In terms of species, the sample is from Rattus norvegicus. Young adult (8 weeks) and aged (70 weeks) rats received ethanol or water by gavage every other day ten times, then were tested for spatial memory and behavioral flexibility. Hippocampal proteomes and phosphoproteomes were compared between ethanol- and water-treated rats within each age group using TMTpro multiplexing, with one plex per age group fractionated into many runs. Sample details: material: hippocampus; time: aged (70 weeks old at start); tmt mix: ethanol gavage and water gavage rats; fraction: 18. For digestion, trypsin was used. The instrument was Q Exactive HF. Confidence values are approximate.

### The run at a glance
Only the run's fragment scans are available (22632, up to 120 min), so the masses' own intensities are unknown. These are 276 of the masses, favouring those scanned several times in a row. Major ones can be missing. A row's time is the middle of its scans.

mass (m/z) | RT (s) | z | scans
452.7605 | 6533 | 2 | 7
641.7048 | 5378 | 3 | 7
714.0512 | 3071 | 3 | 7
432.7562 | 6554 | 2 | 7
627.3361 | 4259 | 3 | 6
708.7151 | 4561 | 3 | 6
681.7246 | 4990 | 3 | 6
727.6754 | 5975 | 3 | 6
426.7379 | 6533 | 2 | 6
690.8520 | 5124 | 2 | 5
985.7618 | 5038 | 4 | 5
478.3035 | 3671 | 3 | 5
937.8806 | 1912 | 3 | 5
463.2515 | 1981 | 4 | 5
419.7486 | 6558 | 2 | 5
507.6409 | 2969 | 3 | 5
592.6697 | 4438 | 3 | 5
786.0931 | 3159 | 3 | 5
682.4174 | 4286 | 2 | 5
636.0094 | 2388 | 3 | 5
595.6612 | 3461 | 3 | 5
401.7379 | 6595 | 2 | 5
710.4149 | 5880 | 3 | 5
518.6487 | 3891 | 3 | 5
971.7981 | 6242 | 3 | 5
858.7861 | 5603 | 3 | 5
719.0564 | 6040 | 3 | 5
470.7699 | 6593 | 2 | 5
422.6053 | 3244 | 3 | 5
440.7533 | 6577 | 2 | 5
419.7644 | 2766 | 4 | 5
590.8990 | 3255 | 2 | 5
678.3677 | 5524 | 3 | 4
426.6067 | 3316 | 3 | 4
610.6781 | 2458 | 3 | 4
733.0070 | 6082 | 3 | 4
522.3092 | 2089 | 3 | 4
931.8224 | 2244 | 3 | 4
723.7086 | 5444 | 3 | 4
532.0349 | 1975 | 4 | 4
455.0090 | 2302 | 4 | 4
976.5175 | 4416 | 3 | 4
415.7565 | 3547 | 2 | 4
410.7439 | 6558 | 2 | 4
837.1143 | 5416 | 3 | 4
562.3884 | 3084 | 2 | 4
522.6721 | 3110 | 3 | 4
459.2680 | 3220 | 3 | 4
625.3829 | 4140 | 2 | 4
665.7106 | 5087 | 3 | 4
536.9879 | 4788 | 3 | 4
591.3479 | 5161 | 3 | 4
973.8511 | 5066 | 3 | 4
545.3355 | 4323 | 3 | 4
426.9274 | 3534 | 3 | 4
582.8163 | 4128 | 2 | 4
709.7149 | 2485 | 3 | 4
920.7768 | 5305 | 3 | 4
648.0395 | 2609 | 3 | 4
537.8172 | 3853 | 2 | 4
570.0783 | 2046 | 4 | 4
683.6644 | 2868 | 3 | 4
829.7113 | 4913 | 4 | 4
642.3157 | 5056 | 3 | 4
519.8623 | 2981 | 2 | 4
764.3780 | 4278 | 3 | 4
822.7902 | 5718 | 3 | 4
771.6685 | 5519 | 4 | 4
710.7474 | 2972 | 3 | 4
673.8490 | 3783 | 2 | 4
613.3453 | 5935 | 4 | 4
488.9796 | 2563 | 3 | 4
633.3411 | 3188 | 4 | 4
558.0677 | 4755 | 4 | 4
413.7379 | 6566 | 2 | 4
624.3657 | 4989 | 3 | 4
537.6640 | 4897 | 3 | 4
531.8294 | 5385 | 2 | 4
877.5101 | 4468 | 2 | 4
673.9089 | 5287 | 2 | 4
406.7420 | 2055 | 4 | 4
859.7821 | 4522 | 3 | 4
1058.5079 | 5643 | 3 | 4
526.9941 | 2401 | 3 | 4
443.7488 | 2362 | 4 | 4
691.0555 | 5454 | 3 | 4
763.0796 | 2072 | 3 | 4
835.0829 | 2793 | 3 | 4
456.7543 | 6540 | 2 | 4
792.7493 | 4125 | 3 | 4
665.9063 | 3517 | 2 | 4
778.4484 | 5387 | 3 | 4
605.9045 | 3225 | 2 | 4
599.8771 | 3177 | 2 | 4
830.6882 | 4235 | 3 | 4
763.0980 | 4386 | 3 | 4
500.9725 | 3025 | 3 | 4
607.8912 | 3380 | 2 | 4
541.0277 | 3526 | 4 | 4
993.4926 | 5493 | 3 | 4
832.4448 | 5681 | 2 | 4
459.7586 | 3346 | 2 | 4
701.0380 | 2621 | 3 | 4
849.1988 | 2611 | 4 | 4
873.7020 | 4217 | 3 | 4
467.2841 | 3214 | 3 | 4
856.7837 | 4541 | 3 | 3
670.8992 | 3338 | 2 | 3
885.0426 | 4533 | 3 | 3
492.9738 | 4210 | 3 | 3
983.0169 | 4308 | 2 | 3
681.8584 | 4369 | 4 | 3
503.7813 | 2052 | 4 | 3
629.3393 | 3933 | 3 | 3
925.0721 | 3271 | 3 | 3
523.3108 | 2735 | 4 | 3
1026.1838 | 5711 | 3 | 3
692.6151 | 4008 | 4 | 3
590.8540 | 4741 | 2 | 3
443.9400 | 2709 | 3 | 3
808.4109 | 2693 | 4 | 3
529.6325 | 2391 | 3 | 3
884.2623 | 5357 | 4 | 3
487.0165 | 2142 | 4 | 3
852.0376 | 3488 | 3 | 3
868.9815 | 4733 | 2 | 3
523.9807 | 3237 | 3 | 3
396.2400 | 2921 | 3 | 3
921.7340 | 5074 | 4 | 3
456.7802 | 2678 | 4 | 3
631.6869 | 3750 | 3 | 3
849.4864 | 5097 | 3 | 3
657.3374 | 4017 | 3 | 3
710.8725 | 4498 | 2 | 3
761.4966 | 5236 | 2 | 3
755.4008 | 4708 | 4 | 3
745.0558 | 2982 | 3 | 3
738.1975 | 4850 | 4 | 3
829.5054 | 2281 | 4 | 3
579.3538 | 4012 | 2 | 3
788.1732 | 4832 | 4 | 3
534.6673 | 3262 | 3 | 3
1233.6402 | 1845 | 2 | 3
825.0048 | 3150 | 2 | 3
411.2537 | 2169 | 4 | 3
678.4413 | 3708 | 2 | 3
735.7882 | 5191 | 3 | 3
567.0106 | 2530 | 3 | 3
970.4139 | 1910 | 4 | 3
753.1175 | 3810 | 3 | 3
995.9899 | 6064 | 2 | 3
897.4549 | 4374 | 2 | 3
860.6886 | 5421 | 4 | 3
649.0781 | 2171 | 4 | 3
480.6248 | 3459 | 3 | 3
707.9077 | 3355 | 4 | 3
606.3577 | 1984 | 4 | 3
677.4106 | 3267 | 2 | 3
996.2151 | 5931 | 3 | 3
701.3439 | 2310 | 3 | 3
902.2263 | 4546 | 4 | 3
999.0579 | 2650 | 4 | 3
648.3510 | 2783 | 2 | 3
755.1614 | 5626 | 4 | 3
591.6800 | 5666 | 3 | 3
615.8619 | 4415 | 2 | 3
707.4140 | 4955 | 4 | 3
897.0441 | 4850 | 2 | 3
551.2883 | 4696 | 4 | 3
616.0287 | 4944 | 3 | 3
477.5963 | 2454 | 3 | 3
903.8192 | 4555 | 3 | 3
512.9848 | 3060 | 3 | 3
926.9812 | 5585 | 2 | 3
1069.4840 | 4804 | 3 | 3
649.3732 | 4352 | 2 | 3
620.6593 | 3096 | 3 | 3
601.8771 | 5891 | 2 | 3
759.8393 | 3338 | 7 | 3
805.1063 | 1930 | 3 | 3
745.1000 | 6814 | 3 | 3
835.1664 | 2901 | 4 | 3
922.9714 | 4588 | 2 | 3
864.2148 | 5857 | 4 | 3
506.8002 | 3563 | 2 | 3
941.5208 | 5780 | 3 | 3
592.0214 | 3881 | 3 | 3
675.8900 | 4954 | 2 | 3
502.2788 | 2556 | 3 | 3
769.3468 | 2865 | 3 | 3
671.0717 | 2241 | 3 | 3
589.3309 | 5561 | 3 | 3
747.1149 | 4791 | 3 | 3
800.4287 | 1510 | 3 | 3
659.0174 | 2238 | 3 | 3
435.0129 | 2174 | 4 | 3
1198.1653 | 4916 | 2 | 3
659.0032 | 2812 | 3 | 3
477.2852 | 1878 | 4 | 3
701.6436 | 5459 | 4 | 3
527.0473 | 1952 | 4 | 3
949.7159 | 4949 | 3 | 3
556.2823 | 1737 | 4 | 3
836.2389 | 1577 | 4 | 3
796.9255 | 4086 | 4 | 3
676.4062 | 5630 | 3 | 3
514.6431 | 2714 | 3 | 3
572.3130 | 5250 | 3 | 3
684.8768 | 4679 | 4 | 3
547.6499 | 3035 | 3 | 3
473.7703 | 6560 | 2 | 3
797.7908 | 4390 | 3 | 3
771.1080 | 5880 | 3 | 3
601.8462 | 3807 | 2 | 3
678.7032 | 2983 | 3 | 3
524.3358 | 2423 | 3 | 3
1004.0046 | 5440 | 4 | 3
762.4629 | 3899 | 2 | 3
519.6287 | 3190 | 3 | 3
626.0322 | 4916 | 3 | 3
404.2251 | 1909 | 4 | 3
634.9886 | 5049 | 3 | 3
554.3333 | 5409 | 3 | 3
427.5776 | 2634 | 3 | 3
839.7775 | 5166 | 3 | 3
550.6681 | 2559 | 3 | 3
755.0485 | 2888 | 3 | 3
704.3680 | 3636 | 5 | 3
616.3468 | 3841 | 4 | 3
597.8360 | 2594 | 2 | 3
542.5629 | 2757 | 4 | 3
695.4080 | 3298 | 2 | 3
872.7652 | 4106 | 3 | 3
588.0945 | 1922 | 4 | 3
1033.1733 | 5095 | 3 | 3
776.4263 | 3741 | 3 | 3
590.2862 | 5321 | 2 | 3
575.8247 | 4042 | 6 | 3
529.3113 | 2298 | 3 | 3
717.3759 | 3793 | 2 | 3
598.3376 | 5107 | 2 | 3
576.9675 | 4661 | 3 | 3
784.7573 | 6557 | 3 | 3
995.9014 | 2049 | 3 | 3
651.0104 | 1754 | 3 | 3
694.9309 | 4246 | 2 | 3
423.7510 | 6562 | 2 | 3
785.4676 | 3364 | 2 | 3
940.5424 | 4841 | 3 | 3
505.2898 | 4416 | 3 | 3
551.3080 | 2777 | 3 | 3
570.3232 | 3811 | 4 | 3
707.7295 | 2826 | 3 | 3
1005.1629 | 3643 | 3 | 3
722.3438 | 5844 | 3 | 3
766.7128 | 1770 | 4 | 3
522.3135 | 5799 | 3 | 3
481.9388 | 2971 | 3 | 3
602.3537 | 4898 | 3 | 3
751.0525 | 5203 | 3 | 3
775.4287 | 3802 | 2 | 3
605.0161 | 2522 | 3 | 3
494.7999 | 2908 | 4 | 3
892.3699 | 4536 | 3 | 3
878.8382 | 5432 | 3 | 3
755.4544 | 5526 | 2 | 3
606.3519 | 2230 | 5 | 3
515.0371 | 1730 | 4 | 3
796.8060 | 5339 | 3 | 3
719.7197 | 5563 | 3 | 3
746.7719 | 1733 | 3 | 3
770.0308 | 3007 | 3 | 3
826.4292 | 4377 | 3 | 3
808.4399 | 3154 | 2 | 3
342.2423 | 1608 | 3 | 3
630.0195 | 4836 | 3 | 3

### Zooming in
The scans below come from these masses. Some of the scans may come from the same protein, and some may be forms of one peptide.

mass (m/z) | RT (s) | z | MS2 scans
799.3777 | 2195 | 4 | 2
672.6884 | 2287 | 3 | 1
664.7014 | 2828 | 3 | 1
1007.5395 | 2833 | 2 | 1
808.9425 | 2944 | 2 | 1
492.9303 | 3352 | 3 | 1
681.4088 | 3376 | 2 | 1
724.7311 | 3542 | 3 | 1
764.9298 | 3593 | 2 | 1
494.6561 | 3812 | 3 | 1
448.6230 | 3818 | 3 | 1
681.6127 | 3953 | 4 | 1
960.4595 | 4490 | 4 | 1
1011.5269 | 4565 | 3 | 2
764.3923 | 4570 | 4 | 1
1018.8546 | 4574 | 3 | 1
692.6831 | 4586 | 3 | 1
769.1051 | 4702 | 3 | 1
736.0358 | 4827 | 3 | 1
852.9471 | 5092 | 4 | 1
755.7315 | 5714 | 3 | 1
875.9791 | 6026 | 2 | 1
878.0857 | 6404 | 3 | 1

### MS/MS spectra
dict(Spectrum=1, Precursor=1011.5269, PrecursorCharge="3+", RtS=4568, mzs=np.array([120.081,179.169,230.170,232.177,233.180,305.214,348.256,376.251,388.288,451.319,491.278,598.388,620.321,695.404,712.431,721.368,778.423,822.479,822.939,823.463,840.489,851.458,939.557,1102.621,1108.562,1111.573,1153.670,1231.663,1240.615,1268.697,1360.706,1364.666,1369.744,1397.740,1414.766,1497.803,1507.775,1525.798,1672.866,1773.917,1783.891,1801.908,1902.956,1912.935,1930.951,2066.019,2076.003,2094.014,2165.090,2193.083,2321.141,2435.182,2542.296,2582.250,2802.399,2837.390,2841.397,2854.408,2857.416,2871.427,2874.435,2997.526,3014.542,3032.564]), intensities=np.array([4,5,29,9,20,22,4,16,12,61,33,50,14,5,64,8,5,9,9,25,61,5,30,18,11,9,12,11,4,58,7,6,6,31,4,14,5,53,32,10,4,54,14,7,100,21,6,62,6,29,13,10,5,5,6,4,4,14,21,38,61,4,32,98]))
Candidate: [+304.2071]-ADETK[+304.2071]DEQFEEYVQNFK[+304.2071] - firm, 99%
Protein: Amphiphysin (Amph, O08838)
Interpreted peaks: b11 1930.951 | precursor 3032.564 | y3 712.431 | b12 2094.014 | y4 840.489 | y1 451.319 | b6 1268.697 | b10 1801.908 | b8 1525.798 | y2 598.388 | b2 491.278 | b9 1672.866 | b7 1397.740 | y5 939.557 | b13 2193.083 | y4-NH3 823.463 | tag ion 305.214 | a12 2066.019 | y6 1102.621 | b1 376.251 | b3 620.321 | a11 1902.956 | a8 1497.803 | b14 2321.141 | b5 1153.670 | y7 1231.663 | b15 2435.182 | a10 1773.917 | y4-H2O 822.479 | b4 721.368 | y8 1360.706 | b11-H2O 1912.935 | a13 2165.090 | b12-H2O 2076.003 | a7 1369.744 | y3-NH3 695.404 | internal DETK[+304.2071] 778.423 | y15 2542.296 | y9 1507.775 | b16 2582.250 | a1 348.256 | F immonium 120.081 | b10-H2O 1783.891

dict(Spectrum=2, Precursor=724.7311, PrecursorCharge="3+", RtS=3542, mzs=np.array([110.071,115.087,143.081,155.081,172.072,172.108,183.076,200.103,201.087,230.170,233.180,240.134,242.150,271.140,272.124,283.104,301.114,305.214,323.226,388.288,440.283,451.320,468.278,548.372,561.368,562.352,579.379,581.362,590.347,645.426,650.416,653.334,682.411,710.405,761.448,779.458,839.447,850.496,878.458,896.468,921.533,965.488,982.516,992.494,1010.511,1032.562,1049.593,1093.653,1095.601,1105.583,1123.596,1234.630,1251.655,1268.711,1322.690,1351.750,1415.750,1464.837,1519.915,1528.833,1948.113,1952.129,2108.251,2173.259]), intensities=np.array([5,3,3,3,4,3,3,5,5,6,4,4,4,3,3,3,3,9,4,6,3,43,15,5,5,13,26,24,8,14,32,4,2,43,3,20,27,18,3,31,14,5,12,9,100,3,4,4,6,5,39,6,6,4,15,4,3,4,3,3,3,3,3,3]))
Candidate: [+304.2071]-YLEEGNIQAAEAQK[+304.2071] - firm, 99%
Protein: Oxysterol-binding protein (Osbpl7, A0ABK0L2K0)
Interpreted peaks: b6 1010.511 | y1 451.320 | b3 710.405 | b7 1123.596 | y3 650.416 | b5 896.468 | b4 839.447 | y2 579.379 | b2 581.362 | y4 779.458 | y5 850.496 | b1 468.278 | b9 1322.690 | y6 921.533 | y2-NH3 562.352 | a6 982.516 | b6-H2O 992.494 | tag ion 305.214 | b8-NH3 1234.630 | b8 1251.655 | a7 1095.601 | internal QA 200.103 | internal AE 201.087 | b7-H2O 1105.583 | y2-H2O 561.368 | y7 1049.593 | internal IQ 242.150 | internal GN 172.072 | internal AAE 272.124 | internal EGN-H2O 283.104 | y7-NH3 1032.562 | internal AA 143.081 | internal EGN 301.114 | y4-H2O 761.448 | internal QAA 271.140 | b5-H2O 878.458 | a1 440.283 | internal QA-CO 172.108 | internal AE-H2O 183.076 | internal AA-CO 115.087 | a3 682.411

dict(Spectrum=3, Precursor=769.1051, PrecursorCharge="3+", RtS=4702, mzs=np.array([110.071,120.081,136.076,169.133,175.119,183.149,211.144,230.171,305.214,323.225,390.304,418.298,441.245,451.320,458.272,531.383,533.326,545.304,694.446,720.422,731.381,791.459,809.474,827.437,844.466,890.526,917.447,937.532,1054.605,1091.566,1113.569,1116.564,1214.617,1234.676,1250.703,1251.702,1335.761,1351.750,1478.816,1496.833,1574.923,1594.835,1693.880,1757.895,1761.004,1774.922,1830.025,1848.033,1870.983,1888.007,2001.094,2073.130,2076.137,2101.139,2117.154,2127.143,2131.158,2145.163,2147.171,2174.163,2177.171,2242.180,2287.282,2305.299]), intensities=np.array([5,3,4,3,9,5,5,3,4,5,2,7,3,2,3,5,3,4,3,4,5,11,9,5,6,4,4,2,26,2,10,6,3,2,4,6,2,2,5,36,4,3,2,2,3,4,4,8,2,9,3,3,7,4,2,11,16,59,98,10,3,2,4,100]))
Candidate: [+304.2071]-ILYDQTGRPILWSPVSR - firm, 99%
Protein: Teneurin transmembrane protein 1 (Tenm1, A0ABK0LR19)
Interpreted peaks: precursor 2305.299 | y13 1496.833 | y9 1054.605 | b4-H2O 791.459 | b4 809.474 | y16 1888.007 | y1 175.119 | b13 1848.033 | b1 418.298 | b8 1251.702 | y7 844.466 | y13-H2O 1478.816 | b2 531.383 | y6 731.381 | y7-NH3 827.437 | b11 1574.923 | y11-NH3 1250.703 | Y immonium 136.076 | y5 545.304 | tag ion 305.214 | y15 1774.922 | b13-H2O 1830.025 | b12 1761.004 | y14-NH3 1594.835 | y4-NH3 441.245 | b3 694.446 | y4 458.272 | a1 390.304 | b8-NH3 1234.676 | y15-NH3 1757.895 | y16-NH3 1870.983 | y12-NH3 1351.750 | b5 937.532

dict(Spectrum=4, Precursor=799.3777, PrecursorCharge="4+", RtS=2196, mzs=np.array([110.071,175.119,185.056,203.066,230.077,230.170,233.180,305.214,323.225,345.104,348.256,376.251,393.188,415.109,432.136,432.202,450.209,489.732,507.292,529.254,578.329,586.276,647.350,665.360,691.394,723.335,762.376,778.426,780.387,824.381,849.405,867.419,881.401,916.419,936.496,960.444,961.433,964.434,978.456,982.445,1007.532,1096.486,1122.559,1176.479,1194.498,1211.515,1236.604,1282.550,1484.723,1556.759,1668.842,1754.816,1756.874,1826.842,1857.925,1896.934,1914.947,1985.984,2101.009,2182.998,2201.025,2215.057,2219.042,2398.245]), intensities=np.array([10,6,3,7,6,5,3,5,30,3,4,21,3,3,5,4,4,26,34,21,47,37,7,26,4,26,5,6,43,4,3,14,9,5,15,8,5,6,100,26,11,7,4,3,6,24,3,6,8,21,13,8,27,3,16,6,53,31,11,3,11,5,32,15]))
Candidate: unidentified

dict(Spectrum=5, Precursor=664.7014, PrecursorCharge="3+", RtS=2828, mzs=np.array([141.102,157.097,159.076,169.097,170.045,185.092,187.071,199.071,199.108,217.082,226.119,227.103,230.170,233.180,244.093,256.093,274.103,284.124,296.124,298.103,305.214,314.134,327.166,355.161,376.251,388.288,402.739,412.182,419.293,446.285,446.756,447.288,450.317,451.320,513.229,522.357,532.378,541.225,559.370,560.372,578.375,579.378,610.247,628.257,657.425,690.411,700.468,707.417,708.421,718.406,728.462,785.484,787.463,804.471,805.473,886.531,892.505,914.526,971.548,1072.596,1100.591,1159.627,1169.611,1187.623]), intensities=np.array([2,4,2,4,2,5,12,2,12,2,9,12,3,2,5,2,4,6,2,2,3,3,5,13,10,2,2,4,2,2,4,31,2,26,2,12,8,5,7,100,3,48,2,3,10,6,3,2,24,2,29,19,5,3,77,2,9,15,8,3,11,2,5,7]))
Candidate: [+304.2071]-AALPAGEGESPEGAK[+304.2071] - firm, 99%
Protein: Amphiphysin (Amph, O08838)
Interpreted peaks: b3 560.372 | y5 805.473 | y3 579.378 | b2 447.288 | b5 728.462 | y1 451.320 | y4 708.421 | b6 785.484 | b7 914.526 | internal PAGE 355.161 | internal GE 187.071 | y2 522.357 | internal PE 227.103 | internal PE-CO 199.108 | b9 1100.591 | b1 376.251 | b4 657.425 | y6 892.505 | internal PAG 226.119 | b8 971.548 | a3 532.378 | b10 1187.623 | y4-H2O 690.411 | internal PEG 284.124 | y5-H2O 787.463 | internal GEG 244.093 | internal SP 185.092 | b10-H2O 1169.611 | internal PAGEGE 541.225 | internal PA 169.097 | internal GES 274.103 | internal SP-CO 157.097 | internal PAGEG 412.182 | y6^2 446.756 | a5 700.468 | tag ion 305.214 | internal ESP 314.134 | a9 1072.596 | internal GE-CO 159.076 | a7 886.531 | internal PA-CO 141.102 | internal GES-H2O 256.093 | a10 1159.627 | a2 419.293 | internal ES-H2O 199.071 | internal ES 217.082 | internal ESP-H2O 296.124

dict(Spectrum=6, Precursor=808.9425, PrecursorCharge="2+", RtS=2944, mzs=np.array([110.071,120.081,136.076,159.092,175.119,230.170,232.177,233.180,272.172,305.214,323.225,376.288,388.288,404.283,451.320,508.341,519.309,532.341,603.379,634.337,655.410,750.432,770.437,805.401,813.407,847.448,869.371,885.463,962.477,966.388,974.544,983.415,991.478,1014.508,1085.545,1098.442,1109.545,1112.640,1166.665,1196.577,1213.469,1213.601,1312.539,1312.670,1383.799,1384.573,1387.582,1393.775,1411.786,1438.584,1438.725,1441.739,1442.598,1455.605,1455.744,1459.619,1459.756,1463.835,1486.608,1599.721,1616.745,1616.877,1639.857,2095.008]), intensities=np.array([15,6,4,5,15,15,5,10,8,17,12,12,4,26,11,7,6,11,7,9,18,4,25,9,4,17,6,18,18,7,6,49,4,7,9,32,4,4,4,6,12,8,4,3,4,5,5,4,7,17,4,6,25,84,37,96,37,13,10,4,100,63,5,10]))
Candidate: [+304.2071]-VQAEN[+0.9840]DFGK[+304.2071] - firm, 99%
Protein: Neurofascin (Nfasc, P97685)
Interpreted peaks: precursor 1616.877 | b1 404.283 | y4 770.437 | b6 962.477 | y5 885.463 | y3 655.410 | b5 847.448 | tag ion 305.214 | a1 376.288 | b2 532.341 | y1 451.320 | y7 1085.545 | y8 1213.601 | b3 603.379 | y2 508.341 | y6 1014.508 | F immonium 120.081 | y8-NH3 1196.577 | b7 1109.545

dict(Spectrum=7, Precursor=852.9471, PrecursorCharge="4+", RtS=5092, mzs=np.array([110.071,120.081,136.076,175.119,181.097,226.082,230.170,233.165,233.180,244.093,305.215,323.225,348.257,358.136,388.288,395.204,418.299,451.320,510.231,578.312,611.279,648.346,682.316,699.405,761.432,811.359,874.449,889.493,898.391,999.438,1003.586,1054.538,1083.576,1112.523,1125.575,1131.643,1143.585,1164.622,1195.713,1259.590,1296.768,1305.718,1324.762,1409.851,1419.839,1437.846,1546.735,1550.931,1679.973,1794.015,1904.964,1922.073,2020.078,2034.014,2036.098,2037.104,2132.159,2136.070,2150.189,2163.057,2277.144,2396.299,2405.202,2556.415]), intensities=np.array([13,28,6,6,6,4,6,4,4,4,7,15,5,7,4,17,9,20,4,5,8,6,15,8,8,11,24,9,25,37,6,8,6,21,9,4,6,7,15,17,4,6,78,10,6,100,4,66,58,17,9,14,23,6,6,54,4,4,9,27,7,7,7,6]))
Candidate: [+304.2071]-K[+304.2071]LSEEEILENQDLFLTSEATDYGR - firm, 99%
Protein: Reticulocalbin-2 (Rcn2, Q62703)
Interpreted peaks: b7 1437.846 | b6 1324.762 | b8 1550.931 | b9 1679.973 | b12 2037.104 | y9 999.438 | F immonium 120.081 | y8 898.391 | b12-NH3 2020.078 | y10 1112.523 | y3 395.204 | y11 1259.590 | b10 1794.015 | b5 1195.713 | y6 682.316 | b11 1922.073 | y7 811.359 | a7 1409.851 | b13 2150.189 | y5 611.279 | internal NQD 358.136 | tag ion 305.215 | Y immonium 136.076 | y1 175.119 | b7-H2O 1419.839 | internal EN 244.093 | a6 1296.768 | b13-H2O 2132.159 | internal EN-H2O 226.082 | y4 510.231

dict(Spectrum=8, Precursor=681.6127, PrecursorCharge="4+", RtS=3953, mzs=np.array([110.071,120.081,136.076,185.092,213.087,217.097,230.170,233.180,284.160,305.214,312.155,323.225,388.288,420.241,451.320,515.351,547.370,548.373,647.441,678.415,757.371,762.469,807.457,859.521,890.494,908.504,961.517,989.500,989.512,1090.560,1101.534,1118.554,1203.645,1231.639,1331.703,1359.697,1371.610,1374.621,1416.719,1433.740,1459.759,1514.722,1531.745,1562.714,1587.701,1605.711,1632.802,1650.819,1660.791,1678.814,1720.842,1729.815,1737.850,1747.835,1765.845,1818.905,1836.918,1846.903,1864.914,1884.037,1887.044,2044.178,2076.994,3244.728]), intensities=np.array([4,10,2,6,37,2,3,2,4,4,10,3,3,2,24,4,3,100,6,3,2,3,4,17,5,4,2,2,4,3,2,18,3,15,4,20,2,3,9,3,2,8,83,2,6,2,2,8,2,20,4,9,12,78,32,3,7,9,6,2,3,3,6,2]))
Candidate: [+304.2071]-DREFHELQGDFSVPDVPK[+304.2071] - firm, 99%
Protein: VPS39 subunit of HOPS complex (Vps39, A0A0G2KA50)
Interpreted peaks: y2 548.373 | b10 1531.745 | b12-H2O 1747.835 | internal PD 213.087 | b12 1765.845 | y1 451.320 | b11 1678.814 | b8 1359.697 | b6 1118.554 | y5 859.521 | b7 1231.639 | a12 1737.850 | internal VPD 312.155 | F immonium 120.081 | b13-H2O 1846.903 | b9 1416.719 | b10-NH3 1514.722 | a11 1650.819 | a13 1836.918 | y3 647.441 | internal PD-CO 185.092 | b13 1864.914 | b15 2076.994 | H immonium 110.071 | b5 989.512 | a8 1331.703 | tag ion 305.214 | internal SVP 284.160 | y4 762.469 | a7 1203.645 | a6 1090.560 | b1 420.241 | b11-H2O 1660.791 | b6-NH3 1101.534 | b10-H2O^2 757.371 | a5 961.517

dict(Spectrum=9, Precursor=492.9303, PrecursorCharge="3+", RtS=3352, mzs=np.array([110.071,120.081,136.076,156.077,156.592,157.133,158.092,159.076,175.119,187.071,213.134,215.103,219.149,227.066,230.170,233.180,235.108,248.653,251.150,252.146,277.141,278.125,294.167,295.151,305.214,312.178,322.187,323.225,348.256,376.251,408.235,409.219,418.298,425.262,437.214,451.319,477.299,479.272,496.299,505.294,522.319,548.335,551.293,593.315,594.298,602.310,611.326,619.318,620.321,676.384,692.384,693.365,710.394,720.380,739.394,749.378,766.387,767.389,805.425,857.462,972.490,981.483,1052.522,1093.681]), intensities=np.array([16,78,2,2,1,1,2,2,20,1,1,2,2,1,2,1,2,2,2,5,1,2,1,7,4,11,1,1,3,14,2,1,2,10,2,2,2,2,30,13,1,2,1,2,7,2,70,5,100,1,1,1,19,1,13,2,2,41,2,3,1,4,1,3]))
Candidate: [+304.2071]-AEDFVDALHR - firm, 99%
Protein: Far upstream element binding protein 3 (Fubp3, G3V829)
Interpreted peaks: b3 620.321 | F immonium 120.081 | y5 611.326 | b4 767.389 | y4 496.299 | y1 175.119 | y6 710.394 | H immonium 110.071 | b1 376.251 | b2 505.294 | a4 739.394 | y2 312.178 | y3 425.262 | y2-NH3 295.151 | y5-NH3 594.298 | tag ion 305.214 | b6 981.483 | y7 857.462 | a1 348.256 | y4^2 248.653 | internal DALH 437.214 | y1-NH3 158.092 | y4-NH3 479.272 | internal VD 215.103 | internal DA-CO 159.076 | b3-H2O 602.310 | y5-H2O 593.315 | b4-H2O 749.378 | y3-NH3 408.235 | internal LH 251.150 | a2 477.299 | y8 972.490 | y2^2 156.592 | y3^2 213.134 | internal DA 187.071 | y6-NH3 693.365 | internal ALH 322.187 | y2-H2O 294.167 | b7 1052.522 | y6-H2O 692.384

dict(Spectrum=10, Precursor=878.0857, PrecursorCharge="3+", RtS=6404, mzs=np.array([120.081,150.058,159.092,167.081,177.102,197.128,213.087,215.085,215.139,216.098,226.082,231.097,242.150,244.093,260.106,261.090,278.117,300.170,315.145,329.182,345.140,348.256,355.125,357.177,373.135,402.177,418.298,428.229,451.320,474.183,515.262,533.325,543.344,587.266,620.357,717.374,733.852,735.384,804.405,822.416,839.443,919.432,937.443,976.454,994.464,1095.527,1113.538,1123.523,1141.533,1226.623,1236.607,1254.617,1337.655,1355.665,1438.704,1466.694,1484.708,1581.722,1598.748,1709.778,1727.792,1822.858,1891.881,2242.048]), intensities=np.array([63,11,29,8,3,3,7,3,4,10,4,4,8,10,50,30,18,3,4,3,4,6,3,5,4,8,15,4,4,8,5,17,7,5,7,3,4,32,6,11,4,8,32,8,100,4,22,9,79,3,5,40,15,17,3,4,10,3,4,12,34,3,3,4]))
Candidate: [+304.2071]-IDSDSDGFLTENELSQWIQM - firm, 99%
Protein: Reticulocalbin-2 (Rcn2, Q62703)
Interpreted peaks: b7 994.464 | b8 1141.533 | F immonium 120.081 | y2-H2O 260.106 | b9 1254.617 | b13 1727.792 | b6 937.443 | b4 735.384 | y2-NH3 261.090 | W immonium 159.092 | a8 1113.538 | y2 278.117 | b10 1355.665 | b2 533.325 | b1 418.298 | b10-H2O 1337.655 | b13-H2O 1709.778 | b5 822.416 | y1 150.058 | internal SQ 216.098 | b11 1484.708 | internal EN 244.093 | b8-H2O 1123.523 | b7-H2O 976.454 | b6-H2O 919.432 | internal IQ 242.150 | internal TENE 474.183 | internal SQW 402.177 | internal TE-H2O 213.087 | b3 620.357 | b5-H2O 804.405 | internal NEL 357.177 | b9-H2O 1236.607 | internal LSQW 515.262 | internal EN-H2O 226.082 | internal TEN 345.140 | internal QWI 428.229 | internal QW 315.145 | internal ENE 373.135 | b17 2242.048 | b12 1598.748 | internal LT 215.139 | internal TE 231.097 | b11-H2O 1466.694 | internal LSQ 329.182 | b4-H2O 717.374 | b14-H2O 1822.858 | b12-NH3 1581.722 | internal LT-H2O 197.128 | internal ENE-H2O 355.125 | internal WI 300.170 | a9 1226.623

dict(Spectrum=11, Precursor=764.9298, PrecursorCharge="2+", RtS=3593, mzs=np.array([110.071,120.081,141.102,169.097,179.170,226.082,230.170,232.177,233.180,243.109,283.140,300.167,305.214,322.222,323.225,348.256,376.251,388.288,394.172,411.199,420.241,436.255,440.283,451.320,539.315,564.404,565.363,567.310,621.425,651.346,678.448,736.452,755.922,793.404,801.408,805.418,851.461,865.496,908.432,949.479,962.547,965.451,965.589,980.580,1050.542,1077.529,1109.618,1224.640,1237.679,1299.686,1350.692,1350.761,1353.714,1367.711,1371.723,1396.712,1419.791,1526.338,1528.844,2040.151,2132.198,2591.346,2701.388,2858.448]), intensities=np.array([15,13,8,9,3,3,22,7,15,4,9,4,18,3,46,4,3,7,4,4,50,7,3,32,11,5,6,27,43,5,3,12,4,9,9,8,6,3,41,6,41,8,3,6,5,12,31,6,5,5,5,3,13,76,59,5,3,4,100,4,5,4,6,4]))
Candidate: [+304.2071]-DFPEDGLK[+304.2071] - firm, 99%
Protein: VPS39 subunit of HOPS complex (Vps39, A0A0G2KA50)
Interpreted peaks: precursor 1528.844 | b1 420.241 | y3 621.425 | y6 962.547 | b5 908.432 | y1 451.320 | y7 1109.618 | b2 567.310 | tag ion 305.214 | F immonium 120.081 | y4 736.452 | a2 539.315 | b4 793.404 | b6 965.451 | y2 564.404 | precursor-H2O^2 755.922 | y5 865.496

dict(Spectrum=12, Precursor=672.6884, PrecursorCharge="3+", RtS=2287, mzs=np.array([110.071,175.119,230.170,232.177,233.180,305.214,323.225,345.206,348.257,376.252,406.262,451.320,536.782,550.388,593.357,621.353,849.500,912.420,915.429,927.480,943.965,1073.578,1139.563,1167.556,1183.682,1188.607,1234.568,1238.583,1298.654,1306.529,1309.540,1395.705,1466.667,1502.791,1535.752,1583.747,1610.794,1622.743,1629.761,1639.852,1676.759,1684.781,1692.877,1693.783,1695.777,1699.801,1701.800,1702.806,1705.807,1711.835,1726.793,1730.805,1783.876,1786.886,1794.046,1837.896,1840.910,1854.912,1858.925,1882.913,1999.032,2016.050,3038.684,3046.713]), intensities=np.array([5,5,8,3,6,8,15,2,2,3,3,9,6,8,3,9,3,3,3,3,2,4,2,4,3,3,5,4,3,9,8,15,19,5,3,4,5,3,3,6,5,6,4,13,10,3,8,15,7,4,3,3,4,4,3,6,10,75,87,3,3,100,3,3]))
Candidate: [+304.2071]-TSGAPPESNPSDVK[+304.2071] with a sodium ion in place of a proton (+21.982 Da) (unlocalised) - tentative, 40%; other - tentative, 60%
Protein: Neurofascin (Nfasc, P97685), if the peptide is right
Interpreted peaks: precursor 2016.050 | b12 1466.667 | y10 1395.705 | b4 621.353 | y1 451.320 | y2 550.388 | tag ion 305.214 | y13 1610.794 | b9 1167.556 | b1 406.262 | a4 593.357 | y5 849.500 | y9 1298.654 | a9 1139.563

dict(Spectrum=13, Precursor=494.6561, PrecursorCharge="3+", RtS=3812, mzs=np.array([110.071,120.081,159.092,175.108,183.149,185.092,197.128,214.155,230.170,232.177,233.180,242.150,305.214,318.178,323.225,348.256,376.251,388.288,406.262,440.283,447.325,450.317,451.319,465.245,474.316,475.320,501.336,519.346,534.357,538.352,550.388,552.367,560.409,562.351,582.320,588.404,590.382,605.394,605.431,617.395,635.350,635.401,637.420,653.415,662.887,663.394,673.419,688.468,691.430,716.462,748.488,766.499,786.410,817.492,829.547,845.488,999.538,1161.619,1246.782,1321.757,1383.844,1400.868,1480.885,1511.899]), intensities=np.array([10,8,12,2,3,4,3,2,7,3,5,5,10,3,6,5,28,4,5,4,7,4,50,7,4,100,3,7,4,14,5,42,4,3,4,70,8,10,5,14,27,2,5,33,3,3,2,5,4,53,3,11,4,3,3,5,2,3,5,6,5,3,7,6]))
Candidate: [+304.2071]-AVIQLTTK[+304.2071] - firm, 99%
Protein: HID1 domain containing (Hid1, D4A0C3)
Interpreted peaks: b2 475.320 | b3 588.404 | b4 716.462 | y1 451.319 | y2 552.367 | y3 653.415 | b1 376.251 | y4 766.499 | tag ion 305.214 | a2 447.325 | internal IQ 242.150 | a4 688.468 | a1 348.256 | a3 560.409 | y2-H2O 534.357 | b5 829.547 | y4-H2O 748.488 | y3-H2O 635.401 | internal IQ-CO 214.155

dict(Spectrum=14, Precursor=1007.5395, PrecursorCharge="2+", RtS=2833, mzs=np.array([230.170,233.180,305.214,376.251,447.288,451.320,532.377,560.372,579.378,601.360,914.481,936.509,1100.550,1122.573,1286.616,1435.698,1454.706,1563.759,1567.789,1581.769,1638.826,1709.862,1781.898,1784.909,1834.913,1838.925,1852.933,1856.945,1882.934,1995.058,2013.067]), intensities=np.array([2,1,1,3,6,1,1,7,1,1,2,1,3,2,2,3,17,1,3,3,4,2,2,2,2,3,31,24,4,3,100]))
Against scan 5, this peptide measures about 21.98 Da heavier. Shared peaks include scan 5's b1, b2, b3, y1 and y3. Shifted by that mass: that scan's b7 to 936.509, b9 to 1122.573.
Candidate: [+304.2071]-AALPAGEGESPEGAK[+304.2071] with a sodium ion in place of a proton (+21.982 Da) (unlocalised) - good, 90%
Protein: Amphiphysin (Amph, O08838)
Interpreted peaks: y12 1454.706 | b3 560.372 | b2 447.288 | y14 1638.826 | b1 376.251 | b12 1435.698 | y13 1567.789 | b9 1122.573 | y10 1286.616 | b14 1563.759 | a3 532.377 | b7 936.509 | y1 451.320 | y3 579.378 | tag ion 305.214

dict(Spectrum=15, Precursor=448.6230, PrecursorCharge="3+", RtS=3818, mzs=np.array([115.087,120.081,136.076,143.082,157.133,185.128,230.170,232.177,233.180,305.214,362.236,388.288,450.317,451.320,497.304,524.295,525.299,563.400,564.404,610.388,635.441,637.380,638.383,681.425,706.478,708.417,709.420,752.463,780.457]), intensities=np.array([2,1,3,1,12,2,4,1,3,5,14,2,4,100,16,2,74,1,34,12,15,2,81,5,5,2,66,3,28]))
Candidate: [+304.2071]-GYLAAIK[+304.2071] - firm, 99%
Protein: Amphiphysin (Amph, O08838)
Interpreted peaks: y1 451.320 | b3 638.383 | b2 525.299 | b4 709.420 | y2 564.404 | b5 780.457 | a2 497.304 | y3 635.441 | b1 362.236 | internal LA-CO 157.133 | a3 610.388 | tag ion 305.214 | a4 681.425 | y4 706.478 | a5 752.463 | Y immonium 136.076 | internal AA-CO 115.087 | internal LA 185.128 | internal AA 143.082

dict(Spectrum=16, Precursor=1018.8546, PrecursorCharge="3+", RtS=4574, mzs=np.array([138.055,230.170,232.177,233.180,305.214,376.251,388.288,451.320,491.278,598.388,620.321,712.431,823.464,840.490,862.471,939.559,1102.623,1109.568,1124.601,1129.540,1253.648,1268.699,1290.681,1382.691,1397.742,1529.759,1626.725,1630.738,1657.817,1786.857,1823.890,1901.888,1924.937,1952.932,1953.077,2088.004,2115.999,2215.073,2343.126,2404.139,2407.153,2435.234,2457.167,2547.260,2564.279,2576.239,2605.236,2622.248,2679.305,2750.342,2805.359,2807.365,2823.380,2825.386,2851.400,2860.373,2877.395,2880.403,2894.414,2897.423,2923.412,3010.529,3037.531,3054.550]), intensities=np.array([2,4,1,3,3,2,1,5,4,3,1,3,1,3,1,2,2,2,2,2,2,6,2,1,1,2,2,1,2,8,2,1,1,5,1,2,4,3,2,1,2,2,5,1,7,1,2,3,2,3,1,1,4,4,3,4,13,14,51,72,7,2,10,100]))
Compared with scan 1, this peptide measures about 21.98 Da heavier. Shared peaks include that scan's b6, b7, y1, y2, y3, y4, y5 and y6. Shifted by that mass: that scan's b10 to 1823.890, b11 to 1952.932, b12 to 2115.999, b13 to 2215.073, b14 to 2343.126.
Candidate: [+304.2071]-ADETK[+304.2071]DEQFEEYVQNFK[+304.2071] with a sodium ion in place of a proton (+21.982 Da); the site is not settled - good, 90%
Protein: Amphiphysin (Amph, O08838)
Interpreted peaks: precursor 3054.550 | y11 1786.857 | y15 2564.279 | b6 1268.699 | y1 451.320 | b15 2457.167 | b11 1952.932 | b12 2115.999 | b2 491.278 | y3 712.431 | tag ion 305.214 | y4 840.490 | b13 2215.073 | y2 598.388 | y14 2435.234 | b10 1823.890 | b14 2343.126 | y16 2679.305 | y10 1657.817 | y9 1529.759 | a12 2088.004 | y5 939.559 | b1 376.251 | y6 1102.623 | b7 1397.742 | b3 620.321 | y15-NH3 2547.260 | y8 1382.691 | a11 1924.937 | y12 1901.888 | y4-NH3 823.464

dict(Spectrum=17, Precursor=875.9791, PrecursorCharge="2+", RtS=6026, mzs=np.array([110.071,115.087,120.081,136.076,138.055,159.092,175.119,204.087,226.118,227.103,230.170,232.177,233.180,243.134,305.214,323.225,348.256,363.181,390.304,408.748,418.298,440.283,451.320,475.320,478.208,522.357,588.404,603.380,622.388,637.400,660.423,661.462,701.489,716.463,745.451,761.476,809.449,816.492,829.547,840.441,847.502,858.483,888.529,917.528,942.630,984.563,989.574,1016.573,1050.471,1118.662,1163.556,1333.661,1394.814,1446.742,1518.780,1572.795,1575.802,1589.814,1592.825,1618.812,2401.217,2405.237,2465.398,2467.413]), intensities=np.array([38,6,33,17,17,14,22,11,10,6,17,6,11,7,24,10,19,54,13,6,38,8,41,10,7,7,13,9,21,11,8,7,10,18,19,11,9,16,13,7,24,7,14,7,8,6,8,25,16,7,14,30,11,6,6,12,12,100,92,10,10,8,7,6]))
Candidate: [+304.2071]-LGLLGALMAEDGMR - firm, 99%
Protein: SUMO specific peptidase 3 (Senp3, A0A8I6AGU4)
Interpreted peaks: y3 363.181 | b1 418.298 | y13 1333.661 | tag ion 305.214 | y1 175.119 | y10 1050.471 | y11 1163.556 | b6 829.547 | a1 390.304 | b3 588.404 | b2 475.320 | b4 701.489 | b7 942.630 | y4 478.208

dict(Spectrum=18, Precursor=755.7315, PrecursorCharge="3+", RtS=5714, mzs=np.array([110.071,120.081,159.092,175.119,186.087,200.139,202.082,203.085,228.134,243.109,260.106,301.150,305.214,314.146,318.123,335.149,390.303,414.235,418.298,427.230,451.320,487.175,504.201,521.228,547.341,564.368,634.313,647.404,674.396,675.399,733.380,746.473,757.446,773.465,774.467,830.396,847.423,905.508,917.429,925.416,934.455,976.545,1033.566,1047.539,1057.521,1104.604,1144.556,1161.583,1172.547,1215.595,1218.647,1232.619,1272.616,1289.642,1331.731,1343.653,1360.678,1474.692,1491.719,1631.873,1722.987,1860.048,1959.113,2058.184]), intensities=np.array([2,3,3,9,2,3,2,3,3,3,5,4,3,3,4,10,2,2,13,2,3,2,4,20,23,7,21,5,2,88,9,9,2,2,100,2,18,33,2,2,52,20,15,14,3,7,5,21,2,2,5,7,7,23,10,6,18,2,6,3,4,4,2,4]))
Candidate: [+304.2071]-LEQVMAGANLSNVLWC[+57.0215]R - firm, 99%
Protein: PNMA family member 2 (Pnma2, D4A068)
Interpreted peaks: b4 774.467 | b3 675.399 | y7 934.455 | b5 905.508 | b2 547.341 | y11 1289.642 | y4 634.313 | y9 1161.583 | b6 976.545 | y3 521.228 | y12 1360.678 | y6 847.423 | b7 1033.566 | y8 1047.539 | b1 418.298 | b10 1331.731 | y2 335.149 | a4 746.473 | y5 733.380 | y1 175.119 | y11-NH3 1272.616 | b8 1104.604 | y10 1232.619 | y13 1491.719 | y12-NH3 1343.653 | a3 647.404 | b9 1218.647 | y9-NH3 1144.556 | internal MAG 260.106 | y3-NH3 504.201 | y2-NH3 318.123 | internal SNV 301.150 | internal QV-CO 200.139 | internal GAN 243.109 | internal MA 203.085 | W immonium 159.092 | tag ion 305.214 | internal AGAN 314.146 | internal QV 228.134 | b13 1631.873 | y7-NH3 917.429 | y13-NH3 1474.692 | internal AN 186.087 | a1 390.303 | y6-NH3 830.396 | internal SN 202.082 | internal LSNV 414.235 | y10-NH3 1215.595 | b4-NH3 757.446

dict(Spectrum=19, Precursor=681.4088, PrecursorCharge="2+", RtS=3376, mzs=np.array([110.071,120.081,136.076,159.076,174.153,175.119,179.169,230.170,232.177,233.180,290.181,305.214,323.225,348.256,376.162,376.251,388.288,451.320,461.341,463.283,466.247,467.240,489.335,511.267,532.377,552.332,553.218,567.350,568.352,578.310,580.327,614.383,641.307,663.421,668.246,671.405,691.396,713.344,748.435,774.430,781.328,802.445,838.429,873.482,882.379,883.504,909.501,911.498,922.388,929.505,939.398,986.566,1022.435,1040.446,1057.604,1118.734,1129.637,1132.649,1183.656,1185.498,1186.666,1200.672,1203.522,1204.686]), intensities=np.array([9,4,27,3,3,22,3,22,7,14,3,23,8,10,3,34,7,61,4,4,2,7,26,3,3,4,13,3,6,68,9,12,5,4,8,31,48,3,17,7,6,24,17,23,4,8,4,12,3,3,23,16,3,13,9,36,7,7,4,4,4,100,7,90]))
Candidate: [+304.2071]-ALAMGYK[+304.2071] - good, 85%; other - speculative, 15%
Interpreted peaks: y1 451.320 | b1 376.251 | y3 671.405 | Y immonium 136.076 | b2 489.335 | y4 802.445 | y5 873.482 | tag ion 305.214 | b5 748.435 | y6 986.566 | y2 614.383 | b6 911.498 | a1 348.256 | a6 883.504 | a2 461.341 | a3 532.377

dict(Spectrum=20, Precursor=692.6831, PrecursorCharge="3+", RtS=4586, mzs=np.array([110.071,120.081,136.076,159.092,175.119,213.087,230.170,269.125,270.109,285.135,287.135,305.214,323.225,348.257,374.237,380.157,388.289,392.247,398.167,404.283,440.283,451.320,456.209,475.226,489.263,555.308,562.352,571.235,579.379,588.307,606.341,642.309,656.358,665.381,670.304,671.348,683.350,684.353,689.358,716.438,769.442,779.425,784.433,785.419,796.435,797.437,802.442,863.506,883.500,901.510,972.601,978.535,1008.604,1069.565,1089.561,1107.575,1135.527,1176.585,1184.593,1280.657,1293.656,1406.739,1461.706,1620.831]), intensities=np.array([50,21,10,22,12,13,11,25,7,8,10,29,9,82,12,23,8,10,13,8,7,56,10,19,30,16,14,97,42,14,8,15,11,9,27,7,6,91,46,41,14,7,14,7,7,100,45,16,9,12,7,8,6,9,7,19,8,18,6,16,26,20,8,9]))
Candidate: [+304.2071]-C[+47.9847]DVLWEDFHQK[+304.2071] - good, 90%
Protein: Amphiphysin (Amph, O08838)
Interpreted peaks: b2 571.235 | y1 451.320 | H immonium 110.071 | y2 579.379 | y3 716.438 | tag ion 305.214 | b3 670.304 | y7 1293.656 | W immonium 159.092 | F immonium 120.081 | y8 1406.739 | y6 1107.575 | y4 863.506 | a3 642.309 | y2-NH3 562.352 | b1 456.209 | y10 1620.831 | y5 978.535 | y6-H2O 1089.561

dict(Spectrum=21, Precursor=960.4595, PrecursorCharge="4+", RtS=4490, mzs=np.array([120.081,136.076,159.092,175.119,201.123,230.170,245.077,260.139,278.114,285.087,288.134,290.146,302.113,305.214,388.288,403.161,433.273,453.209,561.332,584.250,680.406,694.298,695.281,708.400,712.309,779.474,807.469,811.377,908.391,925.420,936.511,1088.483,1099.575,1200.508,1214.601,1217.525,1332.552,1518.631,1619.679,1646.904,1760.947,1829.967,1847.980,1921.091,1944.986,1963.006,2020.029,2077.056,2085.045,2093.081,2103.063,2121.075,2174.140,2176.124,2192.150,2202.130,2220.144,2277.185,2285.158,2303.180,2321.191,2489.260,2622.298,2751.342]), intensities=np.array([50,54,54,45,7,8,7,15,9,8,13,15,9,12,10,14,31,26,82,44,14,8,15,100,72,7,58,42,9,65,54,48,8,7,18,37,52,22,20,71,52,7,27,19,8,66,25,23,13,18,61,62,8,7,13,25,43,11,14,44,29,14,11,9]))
Candidate: [+304.2071]-QQFVEYDK[+304.2071]NSDGTVTWDEYNVQMYDR - firm, 99%
Protein: Reticulocalbin-2 (Rcn2, Q62703)
Interpreted peaks: b3 708.400 | b2 561.332 | y5 712.309 | b8 1646.904 | b11 1963.006 | y7 925.420 | b13 2121.075 | b13-H2O 2103.063 | b4 807.469 | W immonium 159.092 | b5 936.511 | Y immonium 136.076 | b9 1760.947 | y10 1332.552 | F immonium 120.081 | y8 1088.483 | y1 175.119 | y4 584.250 | b15-H2O 2303.180 | b14 2220.144 | y6 811.377 | y9 1217.525 | b1 433.273 | b15 2321.191 | b10 1847.980 | y3 453.209 | b14-H2O 2202.130 | b12 2020.029 | y11 1518.631 | y12 1619.679 | a13 2093.081 | b7 1214.601 | internal TW-CO 260.139 | y5-NH3 695.281 | y2 290.146 | internal TWD 403.161 | a3 680.406 | b16-H2O 2489.260 | internal TW 288.134 | a14 2192.150 | tag ion 305.214 | b17 2622.298 | internal WD 302.113 | y7-NH3 908.391 | b18 2751.342 | internal YN 278.114 | b11-H2O 1944.986 | b6 1099.575 | y5-H2O 694.298 | a4 779.474 | y9-NH3 1200.508 | b10-H2O 1829.967 | internal DE 245.077 | internal TV 201.123

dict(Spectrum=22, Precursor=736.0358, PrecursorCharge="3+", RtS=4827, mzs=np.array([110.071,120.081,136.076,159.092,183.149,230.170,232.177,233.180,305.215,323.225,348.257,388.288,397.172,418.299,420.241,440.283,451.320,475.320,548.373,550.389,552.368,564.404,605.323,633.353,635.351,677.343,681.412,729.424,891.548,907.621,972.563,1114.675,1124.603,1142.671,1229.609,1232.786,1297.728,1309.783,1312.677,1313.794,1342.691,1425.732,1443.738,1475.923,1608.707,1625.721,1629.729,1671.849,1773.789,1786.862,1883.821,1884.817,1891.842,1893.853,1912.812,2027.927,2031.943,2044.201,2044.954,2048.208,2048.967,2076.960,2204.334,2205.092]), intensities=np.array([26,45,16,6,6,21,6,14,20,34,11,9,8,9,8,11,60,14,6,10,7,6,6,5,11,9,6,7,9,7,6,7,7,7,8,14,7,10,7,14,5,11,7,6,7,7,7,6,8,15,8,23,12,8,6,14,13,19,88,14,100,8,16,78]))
Candidate: unknown

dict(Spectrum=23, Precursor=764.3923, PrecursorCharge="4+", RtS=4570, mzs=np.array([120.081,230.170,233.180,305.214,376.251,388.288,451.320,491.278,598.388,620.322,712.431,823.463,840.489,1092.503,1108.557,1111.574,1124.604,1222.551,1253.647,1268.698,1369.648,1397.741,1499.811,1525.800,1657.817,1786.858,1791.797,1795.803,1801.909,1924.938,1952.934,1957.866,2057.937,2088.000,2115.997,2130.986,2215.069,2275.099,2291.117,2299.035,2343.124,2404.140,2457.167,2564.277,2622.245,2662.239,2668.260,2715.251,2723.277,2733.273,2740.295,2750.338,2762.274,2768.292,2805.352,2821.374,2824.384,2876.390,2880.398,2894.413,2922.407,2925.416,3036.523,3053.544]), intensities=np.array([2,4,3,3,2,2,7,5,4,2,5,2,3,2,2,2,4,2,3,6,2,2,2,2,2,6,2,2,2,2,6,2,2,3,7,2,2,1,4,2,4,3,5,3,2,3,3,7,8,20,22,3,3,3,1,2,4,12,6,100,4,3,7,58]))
Same neutral mass as scan 16, at another charge and at about the same time. A modification may sit on another residue here, which would move the fragments between the two sites. Shared peaks include scan 16's b15, y1, y2, y3, y4, y10, y11 and y15.
Candidate: [+304.2071]-ADETK[+304.2071]DEQFEEYVQNFK[+304.2071] with a sodium ion in place of a proton (+21.982 Da); the site is not settled - good, 90%
Protein: Amphiphysin (Amph, O08838)
Interpreted peaks: y1 451.320 | b12 2115.997 | b11 1952.934 | b6 1268.698 | y11 1786.858 | y3 712.431 | b15 2457.167 | b2 491.278 | y2 598.388 | b14 2343.124 | a12 2088.000 | tag ion 305.214 | y7 1253.647 | y15 2564.277 | y4 840.489 | F immonium 120.081 | b13 2215.069 | b7 1397.741 | a11 1924.938 | y10 1657.817 | b10 1801.909 | b3 620.322 | b1 376.251 | b8 1525.800 | y4-NH3 823.463

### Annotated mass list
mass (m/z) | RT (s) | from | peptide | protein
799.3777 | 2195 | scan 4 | unknown | -
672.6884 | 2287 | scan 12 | [+304.2071]-TSGAPPESNPSDVK[+304.2071] plus a sodium ion in place of a proton (+21.982 Da), site not determined (only a guess) | Nfasc, if the peptide is right
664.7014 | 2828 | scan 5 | [+304.2071]-AALPAGEGESPEGAK[+304.2071] | Amph
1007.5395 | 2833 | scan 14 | [+304.2071]-AALPAGEGESPEGAK[+304.2071] with a sodium ion in place of a proton (+21.982 Da); the site is not settled | Amph
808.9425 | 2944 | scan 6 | [+304.2071]-VQAEN[+0.9840]DFGK[+304.2071] | Nfasc
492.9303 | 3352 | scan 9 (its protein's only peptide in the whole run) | [+304.2071]-AEDFVDALHR | Fubp3 (rests on one peptide)
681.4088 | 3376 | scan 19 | [+304.2071]-ALAMGYK[+304.2071] | -
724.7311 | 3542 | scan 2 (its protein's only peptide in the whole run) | [+304.2071]-YLEEGNIQAAEAQK[+304.2071] | Osbpl7 (rests on one peptide)
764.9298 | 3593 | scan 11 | [+304.2071]-DFPEDGLK[+304.2071] | Vps39
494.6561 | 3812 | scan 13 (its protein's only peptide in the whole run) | [+304.2071]-AVIQLTTK[+304.2071] | Hid1 (rests on one peptide)
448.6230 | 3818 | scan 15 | [+304.2071]-GYLAAIK[+304.2071] | Amph
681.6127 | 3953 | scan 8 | [+304.2071]-DREFHELQGDFSVPDVPK[+304.2071] | Vps39
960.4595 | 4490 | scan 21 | [+304.2071]-QQFVEYDK[+304.2071]NSDGTVTWDEYNVQMYDR | Rcn2
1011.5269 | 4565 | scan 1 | [+304.2071]-ADETK[+304.2071]DEQFEEYVQNFK[+304.2071] | Amph
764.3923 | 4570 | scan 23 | [+304.2071]-ADETK[+304.2071]DEQFEEYVQNFK[+304.2071] with a sodium ion in place of a proton (+21.982 Da); the site is not settled | Amph
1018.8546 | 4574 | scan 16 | [+304.2071]-ADETK[+304.2071]DEQFEEYVQNFK[+304.2071] with a sodium ion in place of a proton (+21.982 Da) (unlocalised) | Amph
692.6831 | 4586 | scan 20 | [+304.2071]-C[+47.9847]DVLWEDFHQK[+304.2071] | Amph
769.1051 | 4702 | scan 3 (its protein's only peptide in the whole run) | [+304.2071]-ILYDQTGRPILWSPVSR | Tenm1 (rests on one peptide)
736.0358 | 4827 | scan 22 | unknown | -
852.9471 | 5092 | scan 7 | [+304.2071]-K[+304.2071]LSEEEILENQDLFLTSEATDYGR | Rcn2
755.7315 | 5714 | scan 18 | [+304.2071]-LEQVMAGANLSNVLWC[+57.0215]R | Pnma2
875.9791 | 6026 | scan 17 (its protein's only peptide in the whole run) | [+304.2071]-LGLLGALMAEDGMR | Senp3 (rests on one peptide)
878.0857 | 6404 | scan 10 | [+304.2071]-IDSDSDGFLTENELSQWIQM | Rcn2

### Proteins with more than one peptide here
- Scans 1, 5, 14, 15, 16, 20 and 23: 4 peptides of Amphiphysin (Amph, O08838). These scans cover residues 31-47, 62-68, 102-112 and 487-501 of its 683 residues.
- Scans 7, 10 and 21: 3 peptides of Reticulocalbin-2 (Rcn2, Q62703). These scans cover residues 76-95, 107-132 and 285-308 of its 320 residues.
- Scans 8 and 11: 2 peptides of VPS39 subunit of HOPS complex (Vps39, A0A0G2KA50). These scans cover residues 149-166 and 562-569 of its 884 residues.